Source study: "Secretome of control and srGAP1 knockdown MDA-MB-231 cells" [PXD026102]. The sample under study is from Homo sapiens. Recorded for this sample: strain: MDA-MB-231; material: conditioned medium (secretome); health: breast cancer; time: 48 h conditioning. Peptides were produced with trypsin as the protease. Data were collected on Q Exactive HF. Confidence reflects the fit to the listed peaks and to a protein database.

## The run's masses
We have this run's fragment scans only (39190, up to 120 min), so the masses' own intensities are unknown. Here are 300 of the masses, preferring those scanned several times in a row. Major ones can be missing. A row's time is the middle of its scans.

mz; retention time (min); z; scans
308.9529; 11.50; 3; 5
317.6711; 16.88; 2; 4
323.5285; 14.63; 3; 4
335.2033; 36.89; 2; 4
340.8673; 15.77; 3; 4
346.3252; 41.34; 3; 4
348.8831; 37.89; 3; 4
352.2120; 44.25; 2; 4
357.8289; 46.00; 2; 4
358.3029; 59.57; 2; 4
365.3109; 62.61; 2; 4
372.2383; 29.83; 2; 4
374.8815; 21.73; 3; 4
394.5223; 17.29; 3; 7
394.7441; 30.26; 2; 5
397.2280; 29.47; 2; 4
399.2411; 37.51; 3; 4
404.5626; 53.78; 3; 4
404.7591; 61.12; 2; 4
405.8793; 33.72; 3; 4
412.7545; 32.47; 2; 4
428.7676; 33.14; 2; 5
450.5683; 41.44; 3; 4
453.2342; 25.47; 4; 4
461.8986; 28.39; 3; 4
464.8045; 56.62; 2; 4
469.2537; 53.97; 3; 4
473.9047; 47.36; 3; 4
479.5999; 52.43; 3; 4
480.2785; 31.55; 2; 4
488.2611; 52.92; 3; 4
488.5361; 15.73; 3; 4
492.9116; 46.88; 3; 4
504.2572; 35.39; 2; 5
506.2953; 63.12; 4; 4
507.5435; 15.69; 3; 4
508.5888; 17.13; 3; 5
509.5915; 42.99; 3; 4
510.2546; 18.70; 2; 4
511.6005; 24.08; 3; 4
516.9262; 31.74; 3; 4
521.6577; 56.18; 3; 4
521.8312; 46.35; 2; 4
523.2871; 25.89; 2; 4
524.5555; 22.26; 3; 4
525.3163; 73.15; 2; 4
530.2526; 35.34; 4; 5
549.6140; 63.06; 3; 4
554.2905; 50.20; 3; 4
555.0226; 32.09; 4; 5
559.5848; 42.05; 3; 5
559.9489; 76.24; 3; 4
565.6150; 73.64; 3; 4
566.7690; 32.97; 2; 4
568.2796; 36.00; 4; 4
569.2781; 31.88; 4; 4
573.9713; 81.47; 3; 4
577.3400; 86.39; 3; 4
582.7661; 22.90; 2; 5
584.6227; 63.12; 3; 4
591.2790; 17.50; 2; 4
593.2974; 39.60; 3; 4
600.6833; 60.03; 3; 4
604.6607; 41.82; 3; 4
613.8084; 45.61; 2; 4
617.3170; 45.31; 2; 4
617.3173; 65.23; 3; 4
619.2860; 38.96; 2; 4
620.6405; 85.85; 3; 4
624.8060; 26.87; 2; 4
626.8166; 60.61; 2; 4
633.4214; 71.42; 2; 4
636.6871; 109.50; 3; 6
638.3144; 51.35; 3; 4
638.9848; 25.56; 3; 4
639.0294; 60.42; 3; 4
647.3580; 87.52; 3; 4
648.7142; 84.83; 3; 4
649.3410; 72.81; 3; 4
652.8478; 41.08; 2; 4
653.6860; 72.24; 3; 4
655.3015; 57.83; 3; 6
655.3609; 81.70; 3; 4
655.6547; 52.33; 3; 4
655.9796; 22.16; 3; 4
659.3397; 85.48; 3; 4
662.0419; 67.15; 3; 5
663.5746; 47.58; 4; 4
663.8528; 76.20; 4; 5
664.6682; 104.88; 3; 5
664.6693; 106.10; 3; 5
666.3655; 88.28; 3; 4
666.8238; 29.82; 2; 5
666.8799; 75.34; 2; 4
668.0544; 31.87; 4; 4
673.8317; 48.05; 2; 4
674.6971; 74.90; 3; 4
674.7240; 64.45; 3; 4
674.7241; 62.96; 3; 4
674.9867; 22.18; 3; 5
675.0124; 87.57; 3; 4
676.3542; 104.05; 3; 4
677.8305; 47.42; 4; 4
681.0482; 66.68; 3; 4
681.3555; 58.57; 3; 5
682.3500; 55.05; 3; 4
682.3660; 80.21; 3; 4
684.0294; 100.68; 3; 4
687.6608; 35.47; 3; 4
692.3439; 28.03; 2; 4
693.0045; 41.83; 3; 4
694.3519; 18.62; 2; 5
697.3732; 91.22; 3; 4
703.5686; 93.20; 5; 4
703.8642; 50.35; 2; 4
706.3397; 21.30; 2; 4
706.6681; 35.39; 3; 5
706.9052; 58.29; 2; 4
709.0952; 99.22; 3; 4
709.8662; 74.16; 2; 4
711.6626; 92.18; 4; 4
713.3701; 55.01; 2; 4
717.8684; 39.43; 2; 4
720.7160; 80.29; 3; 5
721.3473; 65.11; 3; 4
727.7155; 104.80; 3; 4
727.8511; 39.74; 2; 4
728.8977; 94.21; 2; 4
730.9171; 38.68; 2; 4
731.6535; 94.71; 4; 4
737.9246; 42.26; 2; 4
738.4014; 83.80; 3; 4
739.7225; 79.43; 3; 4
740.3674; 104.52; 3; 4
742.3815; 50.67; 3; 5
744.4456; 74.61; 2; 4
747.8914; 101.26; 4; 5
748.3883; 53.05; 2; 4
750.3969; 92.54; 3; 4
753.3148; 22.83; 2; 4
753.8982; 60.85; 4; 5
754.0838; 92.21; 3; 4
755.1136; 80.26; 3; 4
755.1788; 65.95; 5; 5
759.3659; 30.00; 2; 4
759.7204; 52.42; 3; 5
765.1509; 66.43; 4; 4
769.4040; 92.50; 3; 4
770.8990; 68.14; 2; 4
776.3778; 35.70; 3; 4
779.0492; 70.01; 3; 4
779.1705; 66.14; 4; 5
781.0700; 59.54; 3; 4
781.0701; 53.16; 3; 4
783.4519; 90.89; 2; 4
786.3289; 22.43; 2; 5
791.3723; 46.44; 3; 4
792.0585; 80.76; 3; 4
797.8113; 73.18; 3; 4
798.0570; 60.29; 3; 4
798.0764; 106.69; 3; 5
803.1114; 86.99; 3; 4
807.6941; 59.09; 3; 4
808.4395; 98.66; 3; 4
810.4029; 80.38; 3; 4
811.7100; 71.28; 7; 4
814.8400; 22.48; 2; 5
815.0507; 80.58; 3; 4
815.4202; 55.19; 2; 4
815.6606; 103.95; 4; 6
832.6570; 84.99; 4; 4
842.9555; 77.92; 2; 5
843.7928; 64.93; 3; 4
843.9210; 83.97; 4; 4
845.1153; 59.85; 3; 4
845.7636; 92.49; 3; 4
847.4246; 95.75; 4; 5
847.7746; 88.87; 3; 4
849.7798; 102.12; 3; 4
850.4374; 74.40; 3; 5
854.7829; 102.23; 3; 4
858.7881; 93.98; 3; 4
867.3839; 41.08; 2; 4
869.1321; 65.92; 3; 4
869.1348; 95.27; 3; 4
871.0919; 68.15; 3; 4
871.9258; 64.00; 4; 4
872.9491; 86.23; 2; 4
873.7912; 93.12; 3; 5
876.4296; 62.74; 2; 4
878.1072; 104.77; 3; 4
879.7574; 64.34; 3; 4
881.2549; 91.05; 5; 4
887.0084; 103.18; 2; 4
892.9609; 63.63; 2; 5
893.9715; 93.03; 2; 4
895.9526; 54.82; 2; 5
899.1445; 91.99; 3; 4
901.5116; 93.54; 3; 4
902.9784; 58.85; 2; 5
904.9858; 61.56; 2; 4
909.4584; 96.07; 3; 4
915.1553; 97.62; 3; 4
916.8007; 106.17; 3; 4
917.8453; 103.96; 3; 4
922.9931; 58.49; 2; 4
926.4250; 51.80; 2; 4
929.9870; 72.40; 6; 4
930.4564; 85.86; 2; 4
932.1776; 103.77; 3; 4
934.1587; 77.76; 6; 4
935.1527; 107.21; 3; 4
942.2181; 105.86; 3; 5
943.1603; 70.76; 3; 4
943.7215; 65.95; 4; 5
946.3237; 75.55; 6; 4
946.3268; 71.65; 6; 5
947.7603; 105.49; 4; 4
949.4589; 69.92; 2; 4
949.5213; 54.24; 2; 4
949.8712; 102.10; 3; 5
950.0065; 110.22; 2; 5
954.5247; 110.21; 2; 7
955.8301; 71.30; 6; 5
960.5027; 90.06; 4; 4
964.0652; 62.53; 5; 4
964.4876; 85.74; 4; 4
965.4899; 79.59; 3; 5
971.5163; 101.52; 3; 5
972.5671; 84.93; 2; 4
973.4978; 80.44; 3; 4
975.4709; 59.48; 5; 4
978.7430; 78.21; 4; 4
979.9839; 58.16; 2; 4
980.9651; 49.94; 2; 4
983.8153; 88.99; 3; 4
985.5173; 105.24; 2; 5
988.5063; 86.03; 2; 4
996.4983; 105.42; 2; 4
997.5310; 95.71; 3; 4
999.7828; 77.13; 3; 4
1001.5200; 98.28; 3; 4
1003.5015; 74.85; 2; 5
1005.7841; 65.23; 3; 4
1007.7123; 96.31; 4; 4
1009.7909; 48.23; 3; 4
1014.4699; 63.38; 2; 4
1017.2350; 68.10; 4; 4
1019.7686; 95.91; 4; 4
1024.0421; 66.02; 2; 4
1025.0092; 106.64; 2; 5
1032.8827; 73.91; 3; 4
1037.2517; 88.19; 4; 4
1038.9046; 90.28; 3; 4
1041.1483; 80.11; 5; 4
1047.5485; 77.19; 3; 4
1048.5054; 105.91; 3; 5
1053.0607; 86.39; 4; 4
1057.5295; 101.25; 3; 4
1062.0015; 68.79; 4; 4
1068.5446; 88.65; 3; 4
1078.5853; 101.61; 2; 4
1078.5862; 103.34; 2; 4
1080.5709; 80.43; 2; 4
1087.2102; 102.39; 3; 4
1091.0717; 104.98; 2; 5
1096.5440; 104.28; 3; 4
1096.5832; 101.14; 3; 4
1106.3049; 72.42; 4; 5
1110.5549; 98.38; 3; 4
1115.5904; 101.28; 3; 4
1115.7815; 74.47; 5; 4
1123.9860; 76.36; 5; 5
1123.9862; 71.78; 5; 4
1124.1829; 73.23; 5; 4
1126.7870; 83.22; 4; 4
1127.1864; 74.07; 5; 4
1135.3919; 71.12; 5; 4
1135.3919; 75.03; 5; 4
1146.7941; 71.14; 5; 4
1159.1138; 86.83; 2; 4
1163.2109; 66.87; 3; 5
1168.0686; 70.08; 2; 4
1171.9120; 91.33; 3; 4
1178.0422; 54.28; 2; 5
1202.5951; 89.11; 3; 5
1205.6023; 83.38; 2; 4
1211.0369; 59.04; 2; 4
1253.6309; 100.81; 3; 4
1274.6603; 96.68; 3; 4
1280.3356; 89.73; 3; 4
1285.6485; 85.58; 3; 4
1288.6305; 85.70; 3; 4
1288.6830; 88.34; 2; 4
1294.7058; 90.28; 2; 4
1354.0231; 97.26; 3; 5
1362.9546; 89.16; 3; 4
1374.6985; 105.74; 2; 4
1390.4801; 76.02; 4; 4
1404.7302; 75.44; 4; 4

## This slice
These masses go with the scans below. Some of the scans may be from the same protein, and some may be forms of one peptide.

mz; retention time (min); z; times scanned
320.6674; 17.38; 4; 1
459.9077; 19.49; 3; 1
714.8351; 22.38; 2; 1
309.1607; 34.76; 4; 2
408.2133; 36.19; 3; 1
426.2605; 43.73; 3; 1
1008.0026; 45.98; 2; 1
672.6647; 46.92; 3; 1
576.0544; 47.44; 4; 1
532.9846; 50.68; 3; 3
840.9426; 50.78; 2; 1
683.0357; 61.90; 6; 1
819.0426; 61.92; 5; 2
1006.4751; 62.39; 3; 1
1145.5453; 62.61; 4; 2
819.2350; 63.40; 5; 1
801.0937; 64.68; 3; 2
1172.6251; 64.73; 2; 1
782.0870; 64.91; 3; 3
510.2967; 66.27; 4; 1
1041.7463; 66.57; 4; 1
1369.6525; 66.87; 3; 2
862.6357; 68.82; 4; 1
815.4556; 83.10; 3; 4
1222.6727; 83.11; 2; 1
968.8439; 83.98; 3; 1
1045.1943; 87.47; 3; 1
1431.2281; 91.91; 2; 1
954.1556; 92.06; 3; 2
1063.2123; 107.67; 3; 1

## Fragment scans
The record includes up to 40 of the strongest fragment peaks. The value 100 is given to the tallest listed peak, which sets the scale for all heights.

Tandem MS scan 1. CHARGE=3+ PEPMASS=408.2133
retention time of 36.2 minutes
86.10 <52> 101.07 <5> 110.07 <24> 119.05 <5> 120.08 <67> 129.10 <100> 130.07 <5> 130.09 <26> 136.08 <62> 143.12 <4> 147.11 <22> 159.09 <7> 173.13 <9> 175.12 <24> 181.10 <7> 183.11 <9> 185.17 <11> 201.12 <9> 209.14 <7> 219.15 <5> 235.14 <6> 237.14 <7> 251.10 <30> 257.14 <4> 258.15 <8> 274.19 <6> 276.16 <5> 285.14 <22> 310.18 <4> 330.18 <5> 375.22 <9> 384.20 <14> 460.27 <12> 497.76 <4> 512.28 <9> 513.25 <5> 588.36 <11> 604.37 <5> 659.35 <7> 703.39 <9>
Fragment assignments: imm. L/I 86.10; imm. Q 101.07; imm. Y 136.08; imm. W 159.09; y1 175.12; a2 201.12; y2 274.19; y3 460.27; y7(2+) 497.76; y4 588.36; y5 703.39
Candidate: LDYQDKWVR
Assignment confidence: high, 99%
Competing matches: none
From: Lysosomal alpha-mannosidase (MAN2B1, O00754)

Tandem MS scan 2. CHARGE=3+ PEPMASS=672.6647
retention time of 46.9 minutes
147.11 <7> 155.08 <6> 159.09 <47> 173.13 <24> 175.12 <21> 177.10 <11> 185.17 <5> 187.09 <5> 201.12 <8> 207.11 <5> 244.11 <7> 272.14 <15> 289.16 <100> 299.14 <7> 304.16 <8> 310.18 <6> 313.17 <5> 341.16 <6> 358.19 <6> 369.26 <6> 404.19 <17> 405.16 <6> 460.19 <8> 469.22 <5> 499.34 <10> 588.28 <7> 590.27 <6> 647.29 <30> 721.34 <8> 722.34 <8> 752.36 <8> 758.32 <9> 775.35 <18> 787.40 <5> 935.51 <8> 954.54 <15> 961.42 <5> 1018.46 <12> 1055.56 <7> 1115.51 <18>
Fragment assignments: PG internal 155.08; imm. W 159.09; a2 173.13; y1 175.12; b2 201.12; GW internal 244.11; y2-NH3 272.14; y2 289.16; PGW internal 341.16; y3 404.19; PTC(+57.02)T internal 460.19; PGWQ internal 469.22; y4 590.27; y5 647.29; y6-NH3 758.32; y6 775.35; y7 961.42; y8 1018.46; b10 1055.56; y9 1115.51
Candidate: ISIKPTC(+57.02)TPGWQGWN(+0.98)NR
Assignment confidence: high, 98%
Competing matches: none
From: Calsyntenin-1 (CLSTN1, O94985)

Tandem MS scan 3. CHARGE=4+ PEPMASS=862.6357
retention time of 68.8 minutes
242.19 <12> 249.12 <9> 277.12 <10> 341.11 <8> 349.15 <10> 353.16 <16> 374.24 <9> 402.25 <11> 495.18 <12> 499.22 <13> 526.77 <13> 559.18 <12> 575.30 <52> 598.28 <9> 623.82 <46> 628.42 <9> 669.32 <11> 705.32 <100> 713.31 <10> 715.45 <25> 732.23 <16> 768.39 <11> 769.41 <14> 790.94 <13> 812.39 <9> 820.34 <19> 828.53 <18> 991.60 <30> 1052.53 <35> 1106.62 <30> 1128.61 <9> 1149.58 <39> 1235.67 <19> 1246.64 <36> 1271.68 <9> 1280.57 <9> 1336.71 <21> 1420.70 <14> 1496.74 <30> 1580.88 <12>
Fragment assignments: y5(2+) 353.16; b3 374.24; y3 495.18; y5 705.32; y6 820.34
Candidate: ILFLTDLHWDHDYLEGTDPDC(+57.02)ADPLC(+57.02)C(+57.02)R
Assignment confidence: low, 60%
Competing matches: something unlisted (low, 40%)
From: Sphingomyelin phosphodiesterase (SMPD1, P17405), if the peptide is right

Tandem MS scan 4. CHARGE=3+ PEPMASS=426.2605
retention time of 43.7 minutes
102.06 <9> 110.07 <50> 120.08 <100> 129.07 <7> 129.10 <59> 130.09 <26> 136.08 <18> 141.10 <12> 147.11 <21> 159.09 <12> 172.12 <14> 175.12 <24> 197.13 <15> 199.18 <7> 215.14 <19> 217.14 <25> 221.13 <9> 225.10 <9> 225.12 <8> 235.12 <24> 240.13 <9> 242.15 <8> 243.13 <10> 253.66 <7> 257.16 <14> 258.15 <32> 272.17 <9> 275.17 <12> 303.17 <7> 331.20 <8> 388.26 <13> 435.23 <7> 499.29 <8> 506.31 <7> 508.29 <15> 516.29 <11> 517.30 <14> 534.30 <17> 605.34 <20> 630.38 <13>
Fragment assignments: imm. E 102.06; imm. H 110.07; y1-H2O 129.10; y1-NH3 130.09; y1 147.11; y2-H2O 257.16; y2-NH3 258.15; y2 275.17; y3 388.26; b4 435.23; y4-H2O 499.29; a5 506.31; b5-H2O 516.29; y4 517.30; b5 534.30; y5 630.38
Candidate: LPHSVLLEIQK
Assignment confidence: high, 99%
Competing matches: none
From: Phosphoserine aminotransferase (PSAT1, Q9Y617)

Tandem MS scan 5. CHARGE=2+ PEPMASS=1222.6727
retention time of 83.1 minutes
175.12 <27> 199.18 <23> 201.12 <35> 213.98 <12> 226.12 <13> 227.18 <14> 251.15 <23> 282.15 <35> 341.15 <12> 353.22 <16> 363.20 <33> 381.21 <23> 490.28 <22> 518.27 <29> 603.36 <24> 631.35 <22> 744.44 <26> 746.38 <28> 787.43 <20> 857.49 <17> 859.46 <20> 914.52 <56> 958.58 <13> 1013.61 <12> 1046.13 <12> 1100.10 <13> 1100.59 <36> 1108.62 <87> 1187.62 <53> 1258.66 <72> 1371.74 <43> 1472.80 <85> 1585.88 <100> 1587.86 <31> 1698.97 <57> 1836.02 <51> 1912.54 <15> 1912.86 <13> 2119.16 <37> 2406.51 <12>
Fragment assignments: y1 175.12; LL-CO internal 199.18; a2 201.12; LL internal 227.18; HL internal 251.15; PPS internal 282.15; PPSV internal 381.21; PPSVH internal 518.27; PPSVHL internal 631.35; b7 746.38; y7 857.49; b8 859.46; y8 914.52; y20-NH3(2+) 1100.10; y9 1100.59; y20(2+) 1108.62; y10 1187.62; y11 1258.66; y12 1371.74; y13 1472.80; y14 1585.88; b15 1587.86; y15 1698.97; y16 1836.02; y19 2119.16
Candidate: DLPPSVHLLTLASWGPEMVLLR
Assignment confidence: high, 99%
Competing matches: none
From: Lysosomal alpha-mannosidase (MAN2B1, O00754)

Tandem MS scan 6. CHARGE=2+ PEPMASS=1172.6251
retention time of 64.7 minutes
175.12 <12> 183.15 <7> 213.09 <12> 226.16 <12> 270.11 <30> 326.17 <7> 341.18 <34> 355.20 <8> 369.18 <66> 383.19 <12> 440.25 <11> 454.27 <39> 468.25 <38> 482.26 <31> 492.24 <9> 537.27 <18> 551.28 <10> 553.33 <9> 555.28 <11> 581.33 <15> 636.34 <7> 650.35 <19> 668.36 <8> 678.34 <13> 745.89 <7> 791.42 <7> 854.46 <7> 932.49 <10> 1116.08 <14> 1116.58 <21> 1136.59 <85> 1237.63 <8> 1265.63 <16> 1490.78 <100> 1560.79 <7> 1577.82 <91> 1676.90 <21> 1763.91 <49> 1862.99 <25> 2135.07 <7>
Fragment assignments: y1 175.12; a2 183.15; PD internal 213.09; PK internal 226.16; PDG internal 270.11; b3 326.17; a4 355.20; PDGV internal 369.18; b4 383.19; a5 454.27; PDGVV internal 468.25; b5 482.26; y3 492.24; a6 553.33; PDGVVS internal 555.28; b6 581.33; b7-H2O 650.35; b7 668.36; y5 678.34; y12(2+) 745.89; y6 791.42; b9 854.46; y20(2+) 1116.08; y20(2+) 13C 1116.58; y9 1136.59; y10 1265.63; y12 1490.78; y13-NH3 1560.79; y13 1577.82; y14 1676.90; y15 1763.91; y16 1862.99
Candidate: IPDGVVSVSPKEPFTISVWMR
Assignment confidence: high, 99%
Competing matches: none
From: Calsyntenin-1 (CLSTN1, O94985)

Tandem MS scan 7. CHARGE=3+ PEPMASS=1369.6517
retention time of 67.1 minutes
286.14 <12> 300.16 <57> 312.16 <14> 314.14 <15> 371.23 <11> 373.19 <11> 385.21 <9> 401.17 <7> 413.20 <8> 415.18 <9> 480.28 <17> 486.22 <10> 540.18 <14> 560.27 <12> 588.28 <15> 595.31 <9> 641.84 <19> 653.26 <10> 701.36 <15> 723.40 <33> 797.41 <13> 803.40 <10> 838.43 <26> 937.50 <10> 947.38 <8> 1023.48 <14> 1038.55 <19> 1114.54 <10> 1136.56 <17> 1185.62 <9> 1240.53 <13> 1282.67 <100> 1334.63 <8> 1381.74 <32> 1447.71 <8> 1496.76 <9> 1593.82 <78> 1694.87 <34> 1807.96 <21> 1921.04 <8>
Fragment assignments: AVD internal 286.14; b3 300.16; PDV internal 312.16; TPD internal 314.14; PQF internal 373.19; VDAD internal 401.17; TPDV internal 413.20; EAVD internal 415.18; y4 480.28; C(+57.02)SYE internal 540.18; PFTVD internal 560.27; PQFSQ internal 588.28; y5 595.31; y11(2+) 641.84; PQFSQI internal 701.36; y6 723.40; y14(2+) 797.41; y7 838.43; y8 937.50; b9 947.38; y9 1038.55; y10 1185.62; y11 1282.67; y12 1381.74; y13 1496.76; y14 1593.82; y15 1694.87; y16 1807.96; y17 1921.04
Candidate: VEAVDADC(+57.02)SPQFSQIC(+57.02)SYEIITPDVPFTVDKDGYIK
Assignment confidence: fairly high, 90%
Competing matches: none
From: Calsyntenin-1 (CLSTN1, O94985)

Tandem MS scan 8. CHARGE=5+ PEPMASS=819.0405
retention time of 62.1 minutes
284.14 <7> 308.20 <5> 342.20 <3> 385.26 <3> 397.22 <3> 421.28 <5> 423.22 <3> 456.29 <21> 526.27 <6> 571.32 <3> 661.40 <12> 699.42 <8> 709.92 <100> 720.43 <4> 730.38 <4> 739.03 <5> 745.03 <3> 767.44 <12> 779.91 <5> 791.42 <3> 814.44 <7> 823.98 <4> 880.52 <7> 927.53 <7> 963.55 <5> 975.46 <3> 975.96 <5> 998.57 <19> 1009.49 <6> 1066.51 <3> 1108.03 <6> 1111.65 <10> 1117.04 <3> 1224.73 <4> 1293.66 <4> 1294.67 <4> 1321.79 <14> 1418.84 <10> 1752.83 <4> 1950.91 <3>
Fragment assignments: PW internal 284.14; PPL internal 308.20; LLD internal 342.20; y3 385.26; PWL internal 397.22; PPLI internal 421.28; LDPP internal 423.22; y4 456.29; PWLE internal 526.27; y5 571.32; y12(2+) 661.40; y6 699.42; y13(2+) 709.92; b12(2+) 730.38; b19(3+) 745.03; y14(2+) 767.44; b13(2+) 779.91; b6 791.42; y7 814.44; y15(2+) 823.98; y16(2+) 880.52; y8 927.53; y9 998.57; b17(2+) 1009.49; b18(2+) 1066.51; b19-H2O(2+) 1108.03; y10 1111.65; b19(2+) 1117.04; y11 1224.73; y12 1321.79; y13 1418.84
Candidate: HKPWLEPTYHGIVTENDNTVLLDPPLIALDKDAPLR
Assignment confidence: high, 99%
Competing matches: none
From: Calsyntenin-1 (CLSTN1, O94985)

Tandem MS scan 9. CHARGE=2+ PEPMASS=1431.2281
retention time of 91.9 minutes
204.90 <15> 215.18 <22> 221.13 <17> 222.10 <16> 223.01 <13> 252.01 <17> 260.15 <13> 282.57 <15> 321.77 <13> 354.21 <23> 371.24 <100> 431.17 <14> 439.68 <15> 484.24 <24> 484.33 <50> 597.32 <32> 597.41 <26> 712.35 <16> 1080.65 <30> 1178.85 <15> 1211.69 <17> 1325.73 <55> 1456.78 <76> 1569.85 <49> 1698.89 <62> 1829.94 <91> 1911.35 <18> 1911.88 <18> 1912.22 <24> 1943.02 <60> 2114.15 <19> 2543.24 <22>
Fragment assignments: y3-NH3 354.21; y3 371.24; y4 484.33; PDTGLL internal 597.32; y5 597.41; y9 1080.65; y10 1211.69; y11 1325.73; y12 1456.78; y13 1569.85; y14 1698.89; y15 1829.94; y16 1943.02
Candidate: ATFDPDTGLLMEIMNMNQQLLLPVR as its M+1 isotope
Assignment confidence: fairly high, 90%
Competing matches: none
From: Lysosomal alpha-mannosidase (MAN2B1, O00754)

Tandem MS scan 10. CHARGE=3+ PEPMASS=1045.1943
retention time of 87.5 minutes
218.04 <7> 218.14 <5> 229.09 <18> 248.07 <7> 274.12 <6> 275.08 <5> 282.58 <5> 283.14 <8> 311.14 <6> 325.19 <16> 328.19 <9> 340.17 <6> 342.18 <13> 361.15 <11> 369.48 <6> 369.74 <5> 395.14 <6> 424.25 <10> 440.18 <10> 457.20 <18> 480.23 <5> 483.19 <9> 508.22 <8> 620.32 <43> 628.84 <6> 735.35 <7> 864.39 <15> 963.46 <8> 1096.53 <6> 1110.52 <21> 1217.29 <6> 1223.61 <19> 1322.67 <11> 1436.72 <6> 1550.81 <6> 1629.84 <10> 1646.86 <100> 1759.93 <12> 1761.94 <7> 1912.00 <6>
Fragment assignments: no ion series assigned
Candidate: no reliable match

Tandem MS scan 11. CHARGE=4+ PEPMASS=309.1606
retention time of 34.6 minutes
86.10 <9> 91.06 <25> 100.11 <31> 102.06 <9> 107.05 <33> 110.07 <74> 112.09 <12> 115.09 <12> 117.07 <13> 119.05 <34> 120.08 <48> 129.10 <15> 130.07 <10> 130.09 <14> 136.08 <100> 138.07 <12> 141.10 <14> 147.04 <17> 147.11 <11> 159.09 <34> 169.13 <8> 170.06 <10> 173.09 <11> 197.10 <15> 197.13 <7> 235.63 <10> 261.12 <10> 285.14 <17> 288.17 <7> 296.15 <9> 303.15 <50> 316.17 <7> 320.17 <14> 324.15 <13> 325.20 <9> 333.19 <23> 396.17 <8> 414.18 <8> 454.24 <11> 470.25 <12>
Fragment assignments: imm. E 102.06; imm. H 110.07; imm. R-NH3 112.09; imm. F 120.08; y1-H2O 129.10; y1-NH3 130.09; imm. Y 136.08; y1 147.11; imm. W 159.09; y3(2+) 235.63; FH internal 285.14; HW-CO internal 296.15; b2-NH3 303.15; y2-NH3 316.17; b2 320.17; HW internal 324.15; RPA internal 325.20; y2 333.19; EFH-H2O internal 396.17; EFH internal 414.18; RPAE internal 454.24; y3 470.25
Candidate: YRPAEFHWK
Assignment confidence: high, 99%
Competing matches: none
From: Calsyntenin-1 (CLSTN1, O94985)

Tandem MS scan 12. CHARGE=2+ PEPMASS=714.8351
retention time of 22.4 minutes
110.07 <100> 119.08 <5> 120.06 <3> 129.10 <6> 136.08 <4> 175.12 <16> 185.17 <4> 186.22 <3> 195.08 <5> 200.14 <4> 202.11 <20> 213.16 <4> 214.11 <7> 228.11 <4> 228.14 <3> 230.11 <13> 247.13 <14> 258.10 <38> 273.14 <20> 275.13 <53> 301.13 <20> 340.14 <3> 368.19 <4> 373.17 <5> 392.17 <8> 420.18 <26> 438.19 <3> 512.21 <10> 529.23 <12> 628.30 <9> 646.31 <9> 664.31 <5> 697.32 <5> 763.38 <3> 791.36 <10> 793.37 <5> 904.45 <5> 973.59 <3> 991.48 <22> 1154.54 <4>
Fragment assignments: imm. H 110.07; imm. Y 136.08; y1 175.12; a2 247.13; HY-CO internal 273.14; b2 275.13; HY internal 301.13; y3 392.17; b3-H2O 420.18; b3 438.19; y4-NH3 512.21; y4 529.23; y5 628.30; y10(2+) 646.31; y6 791.36; y7 904.45; y8 991.48; y9 1154.54
Candidate: HHYSLYVHGC(+57.02)R
Assignment confidence: high, 99%
Competing matches: none
From: Calsyntenin-1 (CLSTN1, O94985)

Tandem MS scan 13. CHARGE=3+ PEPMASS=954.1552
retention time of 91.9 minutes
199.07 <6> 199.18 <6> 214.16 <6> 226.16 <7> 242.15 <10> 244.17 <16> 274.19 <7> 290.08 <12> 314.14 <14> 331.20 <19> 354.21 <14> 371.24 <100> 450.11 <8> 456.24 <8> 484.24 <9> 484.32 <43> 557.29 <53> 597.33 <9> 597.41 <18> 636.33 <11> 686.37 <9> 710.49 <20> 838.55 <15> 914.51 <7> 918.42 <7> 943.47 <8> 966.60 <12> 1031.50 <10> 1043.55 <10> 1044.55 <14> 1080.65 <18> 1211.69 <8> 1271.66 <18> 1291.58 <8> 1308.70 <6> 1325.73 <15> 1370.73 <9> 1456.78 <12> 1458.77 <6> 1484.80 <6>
Fragment assignments: QL-CO internal 214.16; QL internal 242.15; y2 274.19; PDT internal 314.14; y3-NH3 354.21; y3 371.24; PDTGL internal 484.24; y4 484.32; PDTGLL internal 597.33; y5 597.41; y6 710.49; y7 838.55; b9 918.42; y8 966.60; b10 1031.50; y9 1080.65; y10 1211.69; b12 1291.58; y11-NH3 1308.70; y11 1325.73; y12 1456.78
Candidate: ATFDPDTGLLMEIMNMNQQLLLPVR
Assignment confidence: high, 99%
Competing matches: none
From: Lysosomal alpha-mannosidase (MAN2B1, O00754)

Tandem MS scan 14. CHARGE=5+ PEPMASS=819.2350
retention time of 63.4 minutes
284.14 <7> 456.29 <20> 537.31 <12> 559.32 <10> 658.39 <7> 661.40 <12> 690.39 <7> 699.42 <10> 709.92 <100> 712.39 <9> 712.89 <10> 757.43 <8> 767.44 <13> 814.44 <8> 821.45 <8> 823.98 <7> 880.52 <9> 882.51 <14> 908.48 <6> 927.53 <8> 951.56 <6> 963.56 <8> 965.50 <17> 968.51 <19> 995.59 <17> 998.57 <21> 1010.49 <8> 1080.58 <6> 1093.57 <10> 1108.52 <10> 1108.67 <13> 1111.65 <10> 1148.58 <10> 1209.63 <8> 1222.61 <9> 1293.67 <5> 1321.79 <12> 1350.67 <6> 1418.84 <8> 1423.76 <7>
Fragment assignments: PW internal 284.14; y4 456.29; y12(2+) 661.40; y6 699.42; y13(2+) 709.92; y14(2+) 767.44; y7 814.44; y15(2+) 823.98; y16(2+) 880.52; y8 927.53; y9 998.57; b29(3+) 1093.57; b19-H2O(2+) 1108.52; y10 1111.65; y12 1321.79; y13 1418.84
Candidate: HKPWLEPTYHGIVTENDN(+0.98)TVLLDPPLIALDKDAPLR
Assignment confidence: very low, 35%
Competing matches: HKPWLEPTYHGIVTEN(+0.98)DNTVLLDPPLIALDKDAPLR (very low, 35%); HKPWLEPTYHGIVTENDNTVLLDPPLIALDKDAPLR as its M+1 isotope (very low, 10%); something unlisted (very low, 20%)
From: Calsyntenin-1 (CLSTN1, O94985), if the peptide is right

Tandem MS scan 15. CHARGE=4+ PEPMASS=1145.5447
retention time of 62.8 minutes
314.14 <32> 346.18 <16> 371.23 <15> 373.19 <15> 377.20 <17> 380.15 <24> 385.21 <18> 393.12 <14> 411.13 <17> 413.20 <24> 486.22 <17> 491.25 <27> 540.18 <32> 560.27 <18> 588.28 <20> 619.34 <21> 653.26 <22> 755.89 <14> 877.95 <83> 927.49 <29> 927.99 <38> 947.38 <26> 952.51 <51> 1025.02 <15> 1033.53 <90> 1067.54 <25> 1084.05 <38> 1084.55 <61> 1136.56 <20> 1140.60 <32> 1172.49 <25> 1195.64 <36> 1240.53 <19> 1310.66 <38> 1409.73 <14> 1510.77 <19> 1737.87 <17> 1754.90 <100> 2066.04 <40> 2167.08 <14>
Relative to scan 7, this peptide measures about 472.22 Da heavier. Shared peaks include scan 7's b9. Shifted by that mass: scan 7's y4 to 952.51 (y8 here), y5 to 1067.54 (y9 here), y6 to 1195.64 (y10 here), y7 to 1310.66 (y11 here), y8 to 1409.73 (y12 here).
Fragment assignments: TPD internal 314.14; PFT internal 346.18; PQF internal 373.19; y3 377.20; SYE internal 380.15; C(+57.02)SY-H2O internal 393.12; C(+57.02)SY internal 411.13; TPDV internal 413.20; y4 491.25; C(+57.02)SYE internal 540.18; PFTVD internal 560.27; PQFSQ internal 588.28; y5 619.34; y13(2+) 755.89; y15(2+) 877.95; y16(2+) 927.49; y16(2+) 13C 927.99; b9 947.38; y8 952.51; y18-NH3(2+) 1025.02; y18(2+) 1033.53; y9 1067.54; y19(2+) 1084.05; y19(2+) 13C 1084.55; y29(3+) 1136.56; y20(2+) 1140.60; b11 1172.49; y10 1195.64; y11 1310.66; y12 1409.73; y13 1510.77; y15-NH3 1737.87; y15 1754.90; y18 2066.04; y19 2167.08
Candidate: VEAVDADC(+57.02)SPQFSQIC(+57.02)SYEIITPDVPFTVDKDGYIKNTEK
Assignment confidence: fairly high, 90%
Competing matches: none
From: Calsyntenin-1 (CLSTN1, O94985)

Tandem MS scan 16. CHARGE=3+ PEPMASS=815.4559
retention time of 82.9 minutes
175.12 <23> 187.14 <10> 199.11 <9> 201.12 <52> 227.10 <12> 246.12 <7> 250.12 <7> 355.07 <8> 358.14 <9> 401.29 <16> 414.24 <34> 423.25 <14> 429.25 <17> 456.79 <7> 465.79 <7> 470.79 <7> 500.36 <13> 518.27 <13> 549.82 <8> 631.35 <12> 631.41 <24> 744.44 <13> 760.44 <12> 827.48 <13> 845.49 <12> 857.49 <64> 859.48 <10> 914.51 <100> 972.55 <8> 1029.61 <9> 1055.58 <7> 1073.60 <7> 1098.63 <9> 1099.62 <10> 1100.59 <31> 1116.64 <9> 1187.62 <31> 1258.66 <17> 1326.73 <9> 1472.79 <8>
The same neutral mass as scan 5, in a different charge state and at about the same time. Shared peaks include scan 5's y1, y7, y8, y9, y10, y11 and y13.
Fragment assignments: y1 175.12; PE-CO internal 199.11; a2 201.12; PE internal 227.10; PEM internal 358.14; y3 401.29; y7(2+) 429.25; y4 500.36; PPSVH internal 518.27; PPSVHL internal 631.35; y6 760.44; y7 857.49; y8 914.51; b9 972.55; b10-H2O 1055.58; b10 1073.60; y20-H2O(2+) 1099.62; y9 1100.59; y10 1187.62; y11 1258.66; b13-H2O 1326.73; y13 1472.79
Candidate: DLPPSVHLLTLASWGPEMVLLR
Assignment confidence: high, 99%
Competing matches: none
From: Lysosomal alpha-mannosidase (MAN2B1, O00754)

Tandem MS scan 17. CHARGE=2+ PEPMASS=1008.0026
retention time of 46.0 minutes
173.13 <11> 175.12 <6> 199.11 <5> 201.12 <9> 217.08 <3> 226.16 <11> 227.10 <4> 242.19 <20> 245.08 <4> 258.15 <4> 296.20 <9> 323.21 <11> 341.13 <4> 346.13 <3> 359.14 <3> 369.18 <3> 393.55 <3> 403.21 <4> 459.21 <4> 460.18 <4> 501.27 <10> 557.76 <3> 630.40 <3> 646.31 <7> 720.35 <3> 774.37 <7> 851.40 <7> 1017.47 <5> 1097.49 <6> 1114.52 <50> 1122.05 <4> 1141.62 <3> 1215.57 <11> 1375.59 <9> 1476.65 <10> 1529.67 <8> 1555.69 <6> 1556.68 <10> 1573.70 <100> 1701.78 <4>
Compared with scan 2, the neutral mass is about 0.98 Da lighter. Shared peaks include scan 2's b2 and y1. Moved by the same mass: scan 2's y3 to 403.21, y5 to 646.31, y6 to 774.37, y8 to 1017.47, y9 to 1114.52.
Fragment assignments: a2 173.13; y1 175.12; PT internal 199.11; b2 201.12; KP internal 226.16; IK internal 242.19; b3-H2O 296.20; PTC(+57.02)-H2O internal 341.13; PTC(+57.02) internal 359.14; y3 403.21; PTC(+57.02)T internal 460.18; y9(2+) 557.76; y5 646.31; y6 774.37; y14(2+) 851.40; y8 1017.47; y9-NH3 1097.49; y9 1114.52; y10 1215.57; y11 1375.59; y12 1476.65; y13-H2O 1555.69; y13-NH3 1556.68; y13 1573.70; y14 1701.78
Candidate: ISIKPTC(+57.02)TPGWQGWNNR
Assignment confidence: high, 99%
Competing matches: none
From: Calsyntenin-1 (CLSTN1, O94985)

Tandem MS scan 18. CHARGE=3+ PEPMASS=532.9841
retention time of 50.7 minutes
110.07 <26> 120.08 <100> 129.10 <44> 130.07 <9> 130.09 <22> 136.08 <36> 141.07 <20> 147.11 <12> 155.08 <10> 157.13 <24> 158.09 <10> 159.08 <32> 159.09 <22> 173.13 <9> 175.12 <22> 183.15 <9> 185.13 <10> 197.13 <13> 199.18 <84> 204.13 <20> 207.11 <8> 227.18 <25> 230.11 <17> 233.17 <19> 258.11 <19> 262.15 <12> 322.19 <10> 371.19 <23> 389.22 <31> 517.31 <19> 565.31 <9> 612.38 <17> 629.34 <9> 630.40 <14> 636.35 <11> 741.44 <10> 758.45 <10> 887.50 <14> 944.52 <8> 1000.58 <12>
Fragment assignments: no ion series assigned
Candidate: unassigned

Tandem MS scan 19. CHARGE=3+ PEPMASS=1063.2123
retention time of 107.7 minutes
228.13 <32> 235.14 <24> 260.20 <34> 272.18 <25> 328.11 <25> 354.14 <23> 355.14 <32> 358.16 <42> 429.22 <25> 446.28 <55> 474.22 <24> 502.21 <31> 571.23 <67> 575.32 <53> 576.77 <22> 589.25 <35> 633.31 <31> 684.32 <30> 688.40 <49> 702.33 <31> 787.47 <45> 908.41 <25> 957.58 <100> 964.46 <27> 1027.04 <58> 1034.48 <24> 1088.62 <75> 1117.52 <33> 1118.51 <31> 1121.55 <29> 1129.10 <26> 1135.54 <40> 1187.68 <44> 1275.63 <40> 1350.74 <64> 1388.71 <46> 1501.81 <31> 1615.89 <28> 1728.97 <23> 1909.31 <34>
Fragment assignments: b2 228.13; y2 260.20; PPC(+57.02) internal 355.14; LEW internal 429.22; y3 446.28; PPC(+57.02)F internal 502.21; y4 575.32; PPC(+57.02)FS internal 589.25; y5 688.40; PPC(+57.02)FSI internal 702.33; y6 787.47; y8 957.58; b10 1034.48; y9 1088.62; b11-H2O 1117.52; b11-NH3 1118.51; b11 1135.54; y10 1187.68; y11 1350.74
Candidate: VQAGNSSLYNTPPC(+57.02)FSIYVMGLVLEWIK as its M+1 isotope
Assignment confidence: fairly high, 90%
Competing matches: none
From: Phosphoserine aminotransferase (PSAT1, Q9Y617)

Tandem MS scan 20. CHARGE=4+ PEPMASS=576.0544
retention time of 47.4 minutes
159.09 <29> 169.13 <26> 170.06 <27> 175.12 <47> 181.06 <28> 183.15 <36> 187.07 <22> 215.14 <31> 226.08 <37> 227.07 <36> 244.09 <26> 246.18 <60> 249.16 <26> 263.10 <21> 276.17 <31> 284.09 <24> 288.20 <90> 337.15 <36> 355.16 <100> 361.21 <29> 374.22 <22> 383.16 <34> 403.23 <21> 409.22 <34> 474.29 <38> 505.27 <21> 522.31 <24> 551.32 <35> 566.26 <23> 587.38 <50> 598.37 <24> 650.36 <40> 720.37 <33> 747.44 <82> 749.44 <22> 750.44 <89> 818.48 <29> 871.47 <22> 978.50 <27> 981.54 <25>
Fragment assignments: y6(2+) 374.22; b4 409.22; b5 522.31; y4 551.32; b6 650.36; y6 747.44; b7 749.44; y7 818.48; b9 978.50; y8 981.54
Candidate: ATVHIQVNDVNEYAPVFKEK
Assignment confidence: fairly high, 90%
Competing matches: none
From: Calsyntenin-1 (CLSTN1, O94985)

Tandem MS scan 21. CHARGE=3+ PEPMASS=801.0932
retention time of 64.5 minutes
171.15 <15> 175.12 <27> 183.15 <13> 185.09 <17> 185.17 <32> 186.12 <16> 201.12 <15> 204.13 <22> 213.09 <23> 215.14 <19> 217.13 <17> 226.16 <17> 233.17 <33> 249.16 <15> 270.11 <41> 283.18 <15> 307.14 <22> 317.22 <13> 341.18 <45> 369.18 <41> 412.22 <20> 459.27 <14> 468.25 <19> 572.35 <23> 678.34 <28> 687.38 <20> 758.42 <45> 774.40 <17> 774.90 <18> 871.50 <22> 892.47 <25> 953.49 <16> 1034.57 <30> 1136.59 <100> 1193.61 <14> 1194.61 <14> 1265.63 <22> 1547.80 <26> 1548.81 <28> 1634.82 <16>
Fragment assignments: y1 175.12; a2 183.15; PDG internal 270.11; PDGV internal 369.18; PK(+57.02)E internal 412.22; PDGVV internal 468.25; y5 678.34; y12(2+) 774.40; y12(2+) 13C 774.90; y7 892.47; y9 1136.59; y10 1265.63; y12 1547.80; y12 13C 1548.81; y13 1634.82
Candidate: IPDGVVSVSPK(+57.02)EPFTISVWMR
Assignment confidence: very low, 35%
Competing matches: something unlisted (medium, 65%)
From: Calsyntenin-1 (CLSTN1, O94985), if the peptide is right

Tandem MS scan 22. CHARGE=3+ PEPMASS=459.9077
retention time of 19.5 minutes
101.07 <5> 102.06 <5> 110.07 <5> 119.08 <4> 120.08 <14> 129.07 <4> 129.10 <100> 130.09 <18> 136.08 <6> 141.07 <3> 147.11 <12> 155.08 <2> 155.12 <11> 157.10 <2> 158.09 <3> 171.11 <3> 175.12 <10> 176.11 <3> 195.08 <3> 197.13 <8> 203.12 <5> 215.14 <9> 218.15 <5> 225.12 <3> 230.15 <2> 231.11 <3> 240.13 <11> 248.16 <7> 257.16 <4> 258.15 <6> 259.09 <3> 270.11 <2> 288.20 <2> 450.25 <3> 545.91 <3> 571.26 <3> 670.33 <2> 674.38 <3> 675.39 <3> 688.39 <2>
Fragment assignments: imm. Q 101.07; imm. E 102.06; y1-H2O 129.10; y1-NH3 130.09; y1 147.11; y2-H2O 257.16; y2-NH3 258.15
Candidate: SKEKLDC(+57.02)ELQK
Assignment confidence: low, 60%
Competing matches: something unlisted (low, 40%)
From: Calsyntenin-1 (CLSTN1, O94985), if the peptide is right

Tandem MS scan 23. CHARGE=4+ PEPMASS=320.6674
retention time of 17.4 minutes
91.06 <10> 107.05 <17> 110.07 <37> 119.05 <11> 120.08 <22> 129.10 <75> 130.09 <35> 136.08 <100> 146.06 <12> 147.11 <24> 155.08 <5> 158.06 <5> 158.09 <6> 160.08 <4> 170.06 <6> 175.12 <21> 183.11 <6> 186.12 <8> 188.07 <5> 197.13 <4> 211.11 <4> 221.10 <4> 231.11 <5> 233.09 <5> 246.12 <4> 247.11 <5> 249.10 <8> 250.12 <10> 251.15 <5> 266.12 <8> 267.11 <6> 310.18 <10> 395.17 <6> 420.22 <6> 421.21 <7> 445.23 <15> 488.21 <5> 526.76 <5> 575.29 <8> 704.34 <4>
Fragment assignments: imm. H 110.07; y1-H2O 129.10; y1-NH3 130.09; imm. Y 136.08; y1 147.11; GK internal 186.12; b2-NH3 211.11; EH-H2O internal 249.10; HQ internal 266.12; EH internal 267.11; y2 310.18; EHQ internal 395.17; y3-H2O 420.22; y3-NH3 421.21; y7(2+) 445.23; y8(2+) 526.76; y4 575.29; y5 704.34
Candidate: LNYGKEHQYK
Assignment confidence: high, 99%
Competing matches: none
From: Calsyntenin-1 (CLSTN1, O94985)

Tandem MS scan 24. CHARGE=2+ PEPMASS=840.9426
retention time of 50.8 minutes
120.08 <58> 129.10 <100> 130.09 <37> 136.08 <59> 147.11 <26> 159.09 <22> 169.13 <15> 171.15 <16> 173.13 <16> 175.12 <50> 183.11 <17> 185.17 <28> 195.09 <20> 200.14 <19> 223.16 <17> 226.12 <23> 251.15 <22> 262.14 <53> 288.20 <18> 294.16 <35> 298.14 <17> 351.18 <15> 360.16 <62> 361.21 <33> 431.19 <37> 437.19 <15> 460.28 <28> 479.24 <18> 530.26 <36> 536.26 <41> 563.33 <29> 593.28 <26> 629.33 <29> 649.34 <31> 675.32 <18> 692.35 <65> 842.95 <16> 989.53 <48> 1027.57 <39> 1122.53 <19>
Fragment assignments: imm. F 120.08; a1 129.10; y1-NH3 130.09; y1 147.11; HG internal 195.09; y2 262.14; b2 294.16; b3 351.18; PFD internal 360.16; y3 361.21; PFDA internal 431.19; HGQN internal 437.19; y4 460.28; b4 479.24; PFDAV internal 530.26; b5 593.28; PFDAVV internal 629.33; b6-NH3 675.32; b6 692.35; y9 989.53; b10 1122.53
Candidate: (+43.01)-IHGQNVPFDAVVVDK
Assignment confidence: fairly high, 85%
Competing matches: something unlisted (very low, 15%)
From: Calsyntenin-1 (CLSTN1, O94985)

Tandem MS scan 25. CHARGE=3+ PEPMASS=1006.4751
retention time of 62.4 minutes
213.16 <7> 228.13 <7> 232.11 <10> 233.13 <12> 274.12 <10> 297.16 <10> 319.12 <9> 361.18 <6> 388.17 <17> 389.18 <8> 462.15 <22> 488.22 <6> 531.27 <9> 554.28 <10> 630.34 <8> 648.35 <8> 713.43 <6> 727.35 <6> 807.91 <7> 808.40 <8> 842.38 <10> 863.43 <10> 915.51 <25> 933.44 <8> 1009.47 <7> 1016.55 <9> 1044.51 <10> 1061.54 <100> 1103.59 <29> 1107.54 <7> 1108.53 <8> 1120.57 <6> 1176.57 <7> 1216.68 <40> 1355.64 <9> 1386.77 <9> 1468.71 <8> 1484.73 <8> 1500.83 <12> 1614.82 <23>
Fragment assignments: b2 228.13; y6(2+) 361.18; b3 388.17; C(+57.02)WD internal 462.15; DVLC(+57.02) internal 488.22; y9(2+) 531.27; PLVED internal 554.28; y14(2+) 807.91; y14(2+) 13C 808.40; y15-NH3(2+) 863.43; y9-NH3 1044.51; y9 1061.54; y10 1176.57; y14 1614.82
Candidate: NLC(+57.02)WDVLC(+57.02)VDQPLVEDPRSPEYNAK
Assignment confidence: fairly high, 90%
Competing matches: none
From: Lysosomal alpha-mannosidase (MAN2B1, O00754)

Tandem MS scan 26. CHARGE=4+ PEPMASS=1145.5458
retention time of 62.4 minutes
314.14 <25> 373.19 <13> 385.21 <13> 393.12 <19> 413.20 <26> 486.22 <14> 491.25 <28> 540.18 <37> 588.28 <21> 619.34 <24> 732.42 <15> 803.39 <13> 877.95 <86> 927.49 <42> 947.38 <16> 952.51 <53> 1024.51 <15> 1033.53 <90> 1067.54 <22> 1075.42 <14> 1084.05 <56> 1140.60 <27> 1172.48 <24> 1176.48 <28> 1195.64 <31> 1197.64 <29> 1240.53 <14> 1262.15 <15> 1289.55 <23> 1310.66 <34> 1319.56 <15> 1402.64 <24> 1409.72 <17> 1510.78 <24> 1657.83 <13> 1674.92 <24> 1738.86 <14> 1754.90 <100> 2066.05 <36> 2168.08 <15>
The same precursor as scan 15 and at about the same time. The peaks in common include that scan's y13, y15, y15(2+), y16(2+), y18, y18(2+), y19(2+) and y20(2+).
Fragment assignments: TPD internal 314.14; PQF internal 373.19; TPDV internal 413.20; y4 491.25; C(+57.02)SYE internal 540.18; PQFSQ internal 588.28; y5 619.34; y6 732.42; y15(2+) 877.95; y16(2+) 927.49; b9 947.38; y8 952.51; y18-H2O(2+) 1024.51; y18(2+) 1033.53; y9 1067.54; y19(2+) 1084.05; y20(2+) 1140.60; b11 1172.48; y10 1195.64; y11 1310.66; b12 1319.56; y12 1409.72; y13 1510.78; y14 1657.83; y15 1754.90; y18 2066.05
Candidate: VEAVDADC(+57.02)SPQFSQIC(+57.02)SYEIITPDVPFTVDKDGYIKNTEK
Assignment confidence: fairly high, 90%
Competing matches: none
From: Calsyntenin-1 (CLSTN1, O94985)

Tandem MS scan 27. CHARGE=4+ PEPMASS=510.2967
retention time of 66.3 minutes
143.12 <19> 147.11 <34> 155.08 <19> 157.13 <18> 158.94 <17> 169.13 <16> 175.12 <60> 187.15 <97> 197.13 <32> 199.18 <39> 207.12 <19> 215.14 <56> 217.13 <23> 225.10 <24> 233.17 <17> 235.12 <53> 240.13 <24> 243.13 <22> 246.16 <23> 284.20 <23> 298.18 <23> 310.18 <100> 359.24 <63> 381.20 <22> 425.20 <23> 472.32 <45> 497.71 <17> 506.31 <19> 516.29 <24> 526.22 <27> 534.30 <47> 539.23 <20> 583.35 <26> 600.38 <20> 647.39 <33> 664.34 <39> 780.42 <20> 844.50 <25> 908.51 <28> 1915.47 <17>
Fragment assignments: y1 147.11; y2 310.18; y3 425.20; a5 506.31; b5-H2O 516.29; b5 534.30; b6 647.39; y6 780.42; y7 908.51
Candidate: LPHSVLLEIQKELLDYK
Assignment confidence: fairly high, 90%
Competing matches: none
From: Phosphoserine aminotransferase (PSAT1, Q9Y617)

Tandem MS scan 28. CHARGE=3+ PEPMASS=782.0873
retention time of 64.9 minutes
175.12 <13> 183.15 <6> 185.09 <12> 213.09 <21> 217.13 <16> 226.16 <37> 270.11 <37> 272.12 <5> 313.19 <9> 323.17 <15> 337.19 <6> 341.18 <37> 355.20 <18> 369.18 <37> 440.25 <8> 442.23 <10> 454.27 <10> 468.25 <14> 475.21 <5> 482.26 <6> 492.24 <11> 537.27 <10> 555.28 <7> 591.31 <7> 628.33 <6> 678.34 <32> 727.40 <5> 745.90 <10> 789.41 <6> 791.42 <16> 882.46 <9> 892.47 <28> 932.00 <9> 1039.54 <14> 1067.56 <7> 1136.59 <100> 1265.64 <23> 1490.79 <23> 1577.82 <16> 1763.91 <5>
The same neutral mass as scan 6, in a different charge state and at about the same time. The peaks in common include scan 6's y5, y6, y9, y10, y12, y12(2+), y13 and y15.
Fragment assignments: y1 175.12; a2 183.15; SP internal 185.09; PD internal 213.09; PK internal 226.16; PDG internal 270.11; DGV internal 272.12; SPK internal 313.19; PKE-H2O internal 337.19; PKE internal 355.20; PDGV internal 369.18; SPKE internal 442.23; a5 454.27; PDGVV internal 468.25; y3-NH3 475.21; b5 482.26; y3 492.24; PDGVVS internal 555.28; y4 591.31; y5 678.34; y12(2+) 745.90; y13(2+) 789.41; y6 791.42; y15(2+) 882.46; y7 892.47; y16(2+) 932.00; y8 1039.54; y19(2+) 1067.56; y9 1136.59; y10 1265.64; y12 1490.79; y13 1577.82; y15 1763.91
Candidate: IPDGVVSVSPKEPFTISVWMR
Assignment confidence: high, 99%
Competing matches: none
From: Calsyntenin-1 (CLSTN1, O94985)

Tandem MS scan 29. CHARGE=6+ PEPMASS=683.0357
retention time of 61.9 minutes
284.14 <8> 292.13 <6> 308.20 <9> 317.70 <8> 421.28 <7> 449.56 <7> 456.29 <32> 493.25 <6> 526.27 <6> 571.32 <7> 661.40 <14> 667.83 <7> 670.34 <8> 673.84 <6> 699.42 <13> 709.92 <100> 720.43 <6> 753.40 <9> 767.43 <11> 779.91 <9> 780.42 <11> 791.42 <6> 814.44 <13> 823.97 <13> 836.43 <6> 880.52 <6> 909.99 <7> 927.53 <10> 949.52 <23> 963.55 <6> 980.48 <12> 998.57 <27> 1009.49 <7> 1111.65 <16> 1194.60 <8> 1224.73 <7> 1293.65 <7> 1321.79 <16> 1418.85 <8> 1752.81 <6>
Fragment assignments: PW internal 284.14; PPL internal 308.20; PPLI internal 421.28; b11(3+) 449.56; y4 456.29; PWLE internal 526.27; y5 571.32; y12(2+) 661.40; b11(2+) 673.84; y6 699.42; y13(2+) 709.92; y14(2+) 767.43; b13(2+) 779.91; b13(2+) 13C 780.42; b6 791.42; y7 814.44; y16(2+) 880.52; y8 927.53; y9 998.57; b17(2+) 1009.49; y10 1111.65; y11 1224.73; y12 1321.79; y13 1418.85
Candidate: HKPWLEPTYHGIVTENDNTVLLDPPLIALDKDAPLR as its M+2 isotope
Assignment confidence: medium, 80%
Competing matches: HKPWLEPTYHGIVTENDN(+0.98)TVLLDPPLIALDKDAPLR as its M+1 isotope (very low, 5%)
The extra dalton could be deamidation or an isotope peak.
From: Calsyntenin-1 (CLSTN1, O94985)

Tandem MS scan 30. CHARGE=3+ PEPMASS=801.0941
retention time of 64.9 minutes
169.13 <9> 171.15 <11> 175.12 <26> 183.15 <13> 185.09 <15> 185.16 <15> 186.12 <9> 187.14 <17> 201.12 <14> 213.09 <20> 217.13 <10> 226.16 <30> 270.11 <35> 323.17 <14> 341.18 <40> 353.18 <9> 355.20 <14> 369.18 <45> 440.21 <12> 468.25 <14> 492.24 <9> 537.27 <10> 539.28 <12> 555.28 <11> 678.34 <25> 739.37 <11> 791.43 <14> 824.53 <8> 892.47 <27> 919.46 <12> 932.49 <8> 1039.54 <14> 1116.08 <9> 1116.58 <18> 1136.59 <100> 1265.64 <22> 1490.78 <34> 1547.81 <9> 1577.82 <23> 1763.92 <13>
Against scan 28, the neutral mass is about 57.02 Da heavier. Shared peaks include that scan's y6, y7, y8, y9, y10, y12, y13 and y15. Moved by the same mass: scan 28's b5 to 539.28.
Fragment assignments: y1 175.12; SP internal 185.09; IS internal 201.12; PD internal 213.09; PK internal 226.16; PDG internal 270.11; a3 355.20; PDGV internal 369.18; b4 440.21; PDGVV internal 468.25; y3 492.24; b5 539.28; PDGVVS internal 555.28; y5 678.34; y6 791.43; y7 892.47; y8 1039.54; y20(2+) 1116.08; y20(2+) 13C 1116.58; y9 1136.59; y10 1265.64; y12 1490.78; y13 1577.82; y15 1763.92
Candidate: (+57.02)-IPDGVVSVSPKEPFTISVWMR
Assignment confidence: fairly high, 85%
Competing matches: something unlisted (very low, 15%)
From: Calsyntenin-1 (CLSTN1, O94985)

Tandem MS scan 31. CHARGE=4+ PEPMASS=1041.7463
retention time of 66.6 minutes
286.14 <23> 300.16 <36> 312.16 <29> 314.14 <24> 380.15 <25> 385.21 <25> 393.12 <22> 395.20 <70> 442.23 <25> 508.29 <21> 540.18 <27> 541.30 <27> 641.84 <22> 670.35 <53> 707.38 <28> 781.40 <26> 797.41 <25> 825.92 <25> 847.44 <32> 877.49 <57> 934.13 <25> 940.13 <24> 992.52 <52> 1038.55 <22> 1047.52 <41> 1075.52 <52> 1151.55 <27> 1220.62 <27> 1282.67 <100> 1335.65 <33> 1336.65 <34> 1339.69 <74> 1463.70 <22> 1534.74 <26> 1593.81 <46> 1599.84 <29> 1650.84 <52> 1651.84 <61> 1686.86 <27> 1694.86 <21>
Fragment assignments: b3 300.16; y11(2+) 641.84; y14(2+) 797.41; y9 1038.55; y11 1282.67; y14 1593.81; y15 1694.86
Candidate: VEAVD(+57.02)ADC(+57.02)SPQFSQIC(+57.02)SYEIITPDVPFTVDKDGYIK
Assignment confidence: very low, 10%
Competing matches: VEAVDADC(+57.02)SPQFSQIC(+57.02)SYE(+57.02)IITPDVPFTVDKDGYIK (very low, 10%); VEAVDAD(+57.02)C(+57.02)SPQFSQIC(+57.02)SYEIITPDVPFTVDKDGYIK (very low, 10%); something unlisted (medium, 70%)
Too few site-determining ions to place the modification firmly.
From: Calsyntenin-1 (CLSTN1, O94985), if the peptide is right

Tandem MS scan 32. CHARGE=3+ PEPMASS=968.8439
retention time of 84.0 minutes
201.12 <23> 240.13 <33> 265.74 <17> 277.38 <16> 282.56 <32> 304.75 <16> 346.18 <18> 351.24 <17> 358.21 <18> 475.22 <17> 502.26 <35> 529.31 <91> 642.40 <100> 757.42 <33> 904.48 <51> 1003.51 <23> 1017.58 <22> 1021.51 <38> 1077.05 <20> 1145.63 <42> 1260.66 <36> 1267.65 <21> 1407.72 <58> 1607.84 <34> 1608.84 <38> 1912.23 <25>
Fragment assignments: LS internal 201.12; b9-H2O(2+) 502.26; y4 529.31; y5 642.40; y6 757.42; y7 904.48; b9-H2O 1003.51; y8 1017.58; b9 1021.51; y9 1145.63; y10 1260.66; y11 1407.72; y13 1607.84; y13 13C 1608.84
Candidate: ASEKLDYITYLSIFDQLFDIPKER
Assignment confidence: fairly high, 90%
Competing matches: none
From: Splicing factor 3A subunit 3 (SF3A3, Q12874)

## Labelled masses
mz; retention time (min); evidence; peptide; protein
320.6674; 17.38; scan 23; LNYGKEHQYK; CLSTN1
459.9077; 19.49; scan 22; SKEKLDC(+57.02)ELQK (uncertain); CLSTN1, if the peptide is right
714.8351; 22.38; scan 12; HHYSLYVHGC(+57.02)R; CLSTN1
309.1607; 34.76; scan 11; YRPAEFHWK; CLSTN1
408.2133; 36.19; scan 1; LDYQDKWVR; MAN2B1
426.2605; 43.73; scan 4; LPHSVLLEIQK; PSAT1
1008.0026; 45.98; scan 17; ISIKPTC(+57.02)TPGWQGWNNR; CLSTN1
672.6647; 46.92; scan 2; ISIKPTC(+57.02)TPGWQGWN(+0.98)NR; CLSTN1
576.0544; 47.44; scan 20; ATVHIQVNDVNEYAPVFKEK; CLSTN1
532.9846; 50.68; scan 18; unknown; -
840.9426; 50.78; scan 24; (+43.01)-IHGQNVPFDAVVVDK; CLSTN1
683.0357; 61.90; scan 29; HKPWLEPTYHGIVTENDNTVLLDPPLIALDKDAPLR as its M+2 isotope (uncertain); CLSTN1
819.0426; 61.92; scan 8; HKPWLEPTYHGIVTENDNTVLLDPPLIALDKDAPLR; CLSTN1
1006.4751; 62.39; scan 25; NLC(+57.02)WDVLC(+57.02)VDQPLVEDPRSPEYNAK; MAN2B1
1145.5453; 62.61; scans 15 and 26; VEAVDADC(+57.02)SPQFSQIC(+57.02)SYEIITPDVPFTVDKDGYIKNTEK; CLSTN1
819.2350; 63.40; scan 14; HKPWLEPTYHGIVTENDN(+0.98)TVLLDPPLIALDKDAPLR (only a guess); CLSTN1, if the peptide is right
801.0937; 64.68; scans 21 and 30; (+57.02)-IPDGVVSVSPKEPFTISVWMR; CLSTN1
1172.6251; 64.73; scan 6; IPDGVVSVSPKEPFTISVWMR; CLSTN1
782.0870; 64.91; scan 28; IPDGVVSVSPKEPFTISVWMR; CLSTN1
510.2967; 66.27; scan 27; LPHSVLLEIQKELLDYK; PSAT1
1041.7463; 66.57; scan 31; VEAVD(+57.02)ADC(+57.02)SPQFSQIC(+57.02)SYEIITPDVPFTVDKDGYIK (only a guess); CLSTN1, if the peptide is right
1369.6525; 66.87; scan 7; VEAVDADC(+57.02)SPQFSQIC(+57.02)SYEIITPDVPFTVDKDGYIK; CLSTN1
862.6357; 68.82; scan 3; ILFLTDLHWDHDYLEGTDPDC(+57.02)ADPLC(+57.02)C(+57.02)R (uncertain); SMPD1, if the peptide is right
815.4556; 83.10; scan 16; DLPPSVHLLTLASWGPEMVLLR; MAN2B1
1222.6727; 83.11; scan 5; DLPPSVHLLTLASWGPEMVLLR; MAN2B1
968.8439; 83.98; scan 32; ASEKLDYITYLSIFDQLFDIPKER; SF3A3
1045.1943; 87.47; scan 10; unknown; -
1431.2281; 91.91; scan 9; ATFDPDTGLLMEIMNMNQQLLLPVR as its M+1 isotope; MAN2B1
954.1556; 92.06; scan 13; ATFDPDTGLLMEIMNMNQQLLLPVR; MAN2B1
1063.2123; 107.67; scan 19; VQAGNSSLYNTPPC(+57.02)FSIYVMGLVLEWIK as its M+1 isotope; PSAT1

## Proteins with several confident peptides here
- Scans 1, 5, 9, 13, 16 and 25: 4 peptides of Lysosomal alpha-mannosidase (MAN2B1, O00754). These scans cover residues 221-229, 266-290, 614-638 and 895-916 of its 1011 residues.
- Scans 2, 6, 7, 8, 11, 12, 15, 17, 20, 23, 24, 26, 28, 29 and 30: 10 peptides of Calsyntenin-1 (CLSTN1, O94985). These scans cover residues 34-69, 89-103, 148-167, 185-234, 255-271, 373-393, 416-426 and 441-449 of its 981 residues. Scans 14, 21, 22 and 31 may belong here too.
- Scans 4, 19 and 27: 3 peptides of Phosphoserine aminotransferase (PSAT1, Q9Y617). These scans cover residues 17-33 and 232-259 of its 370 residues.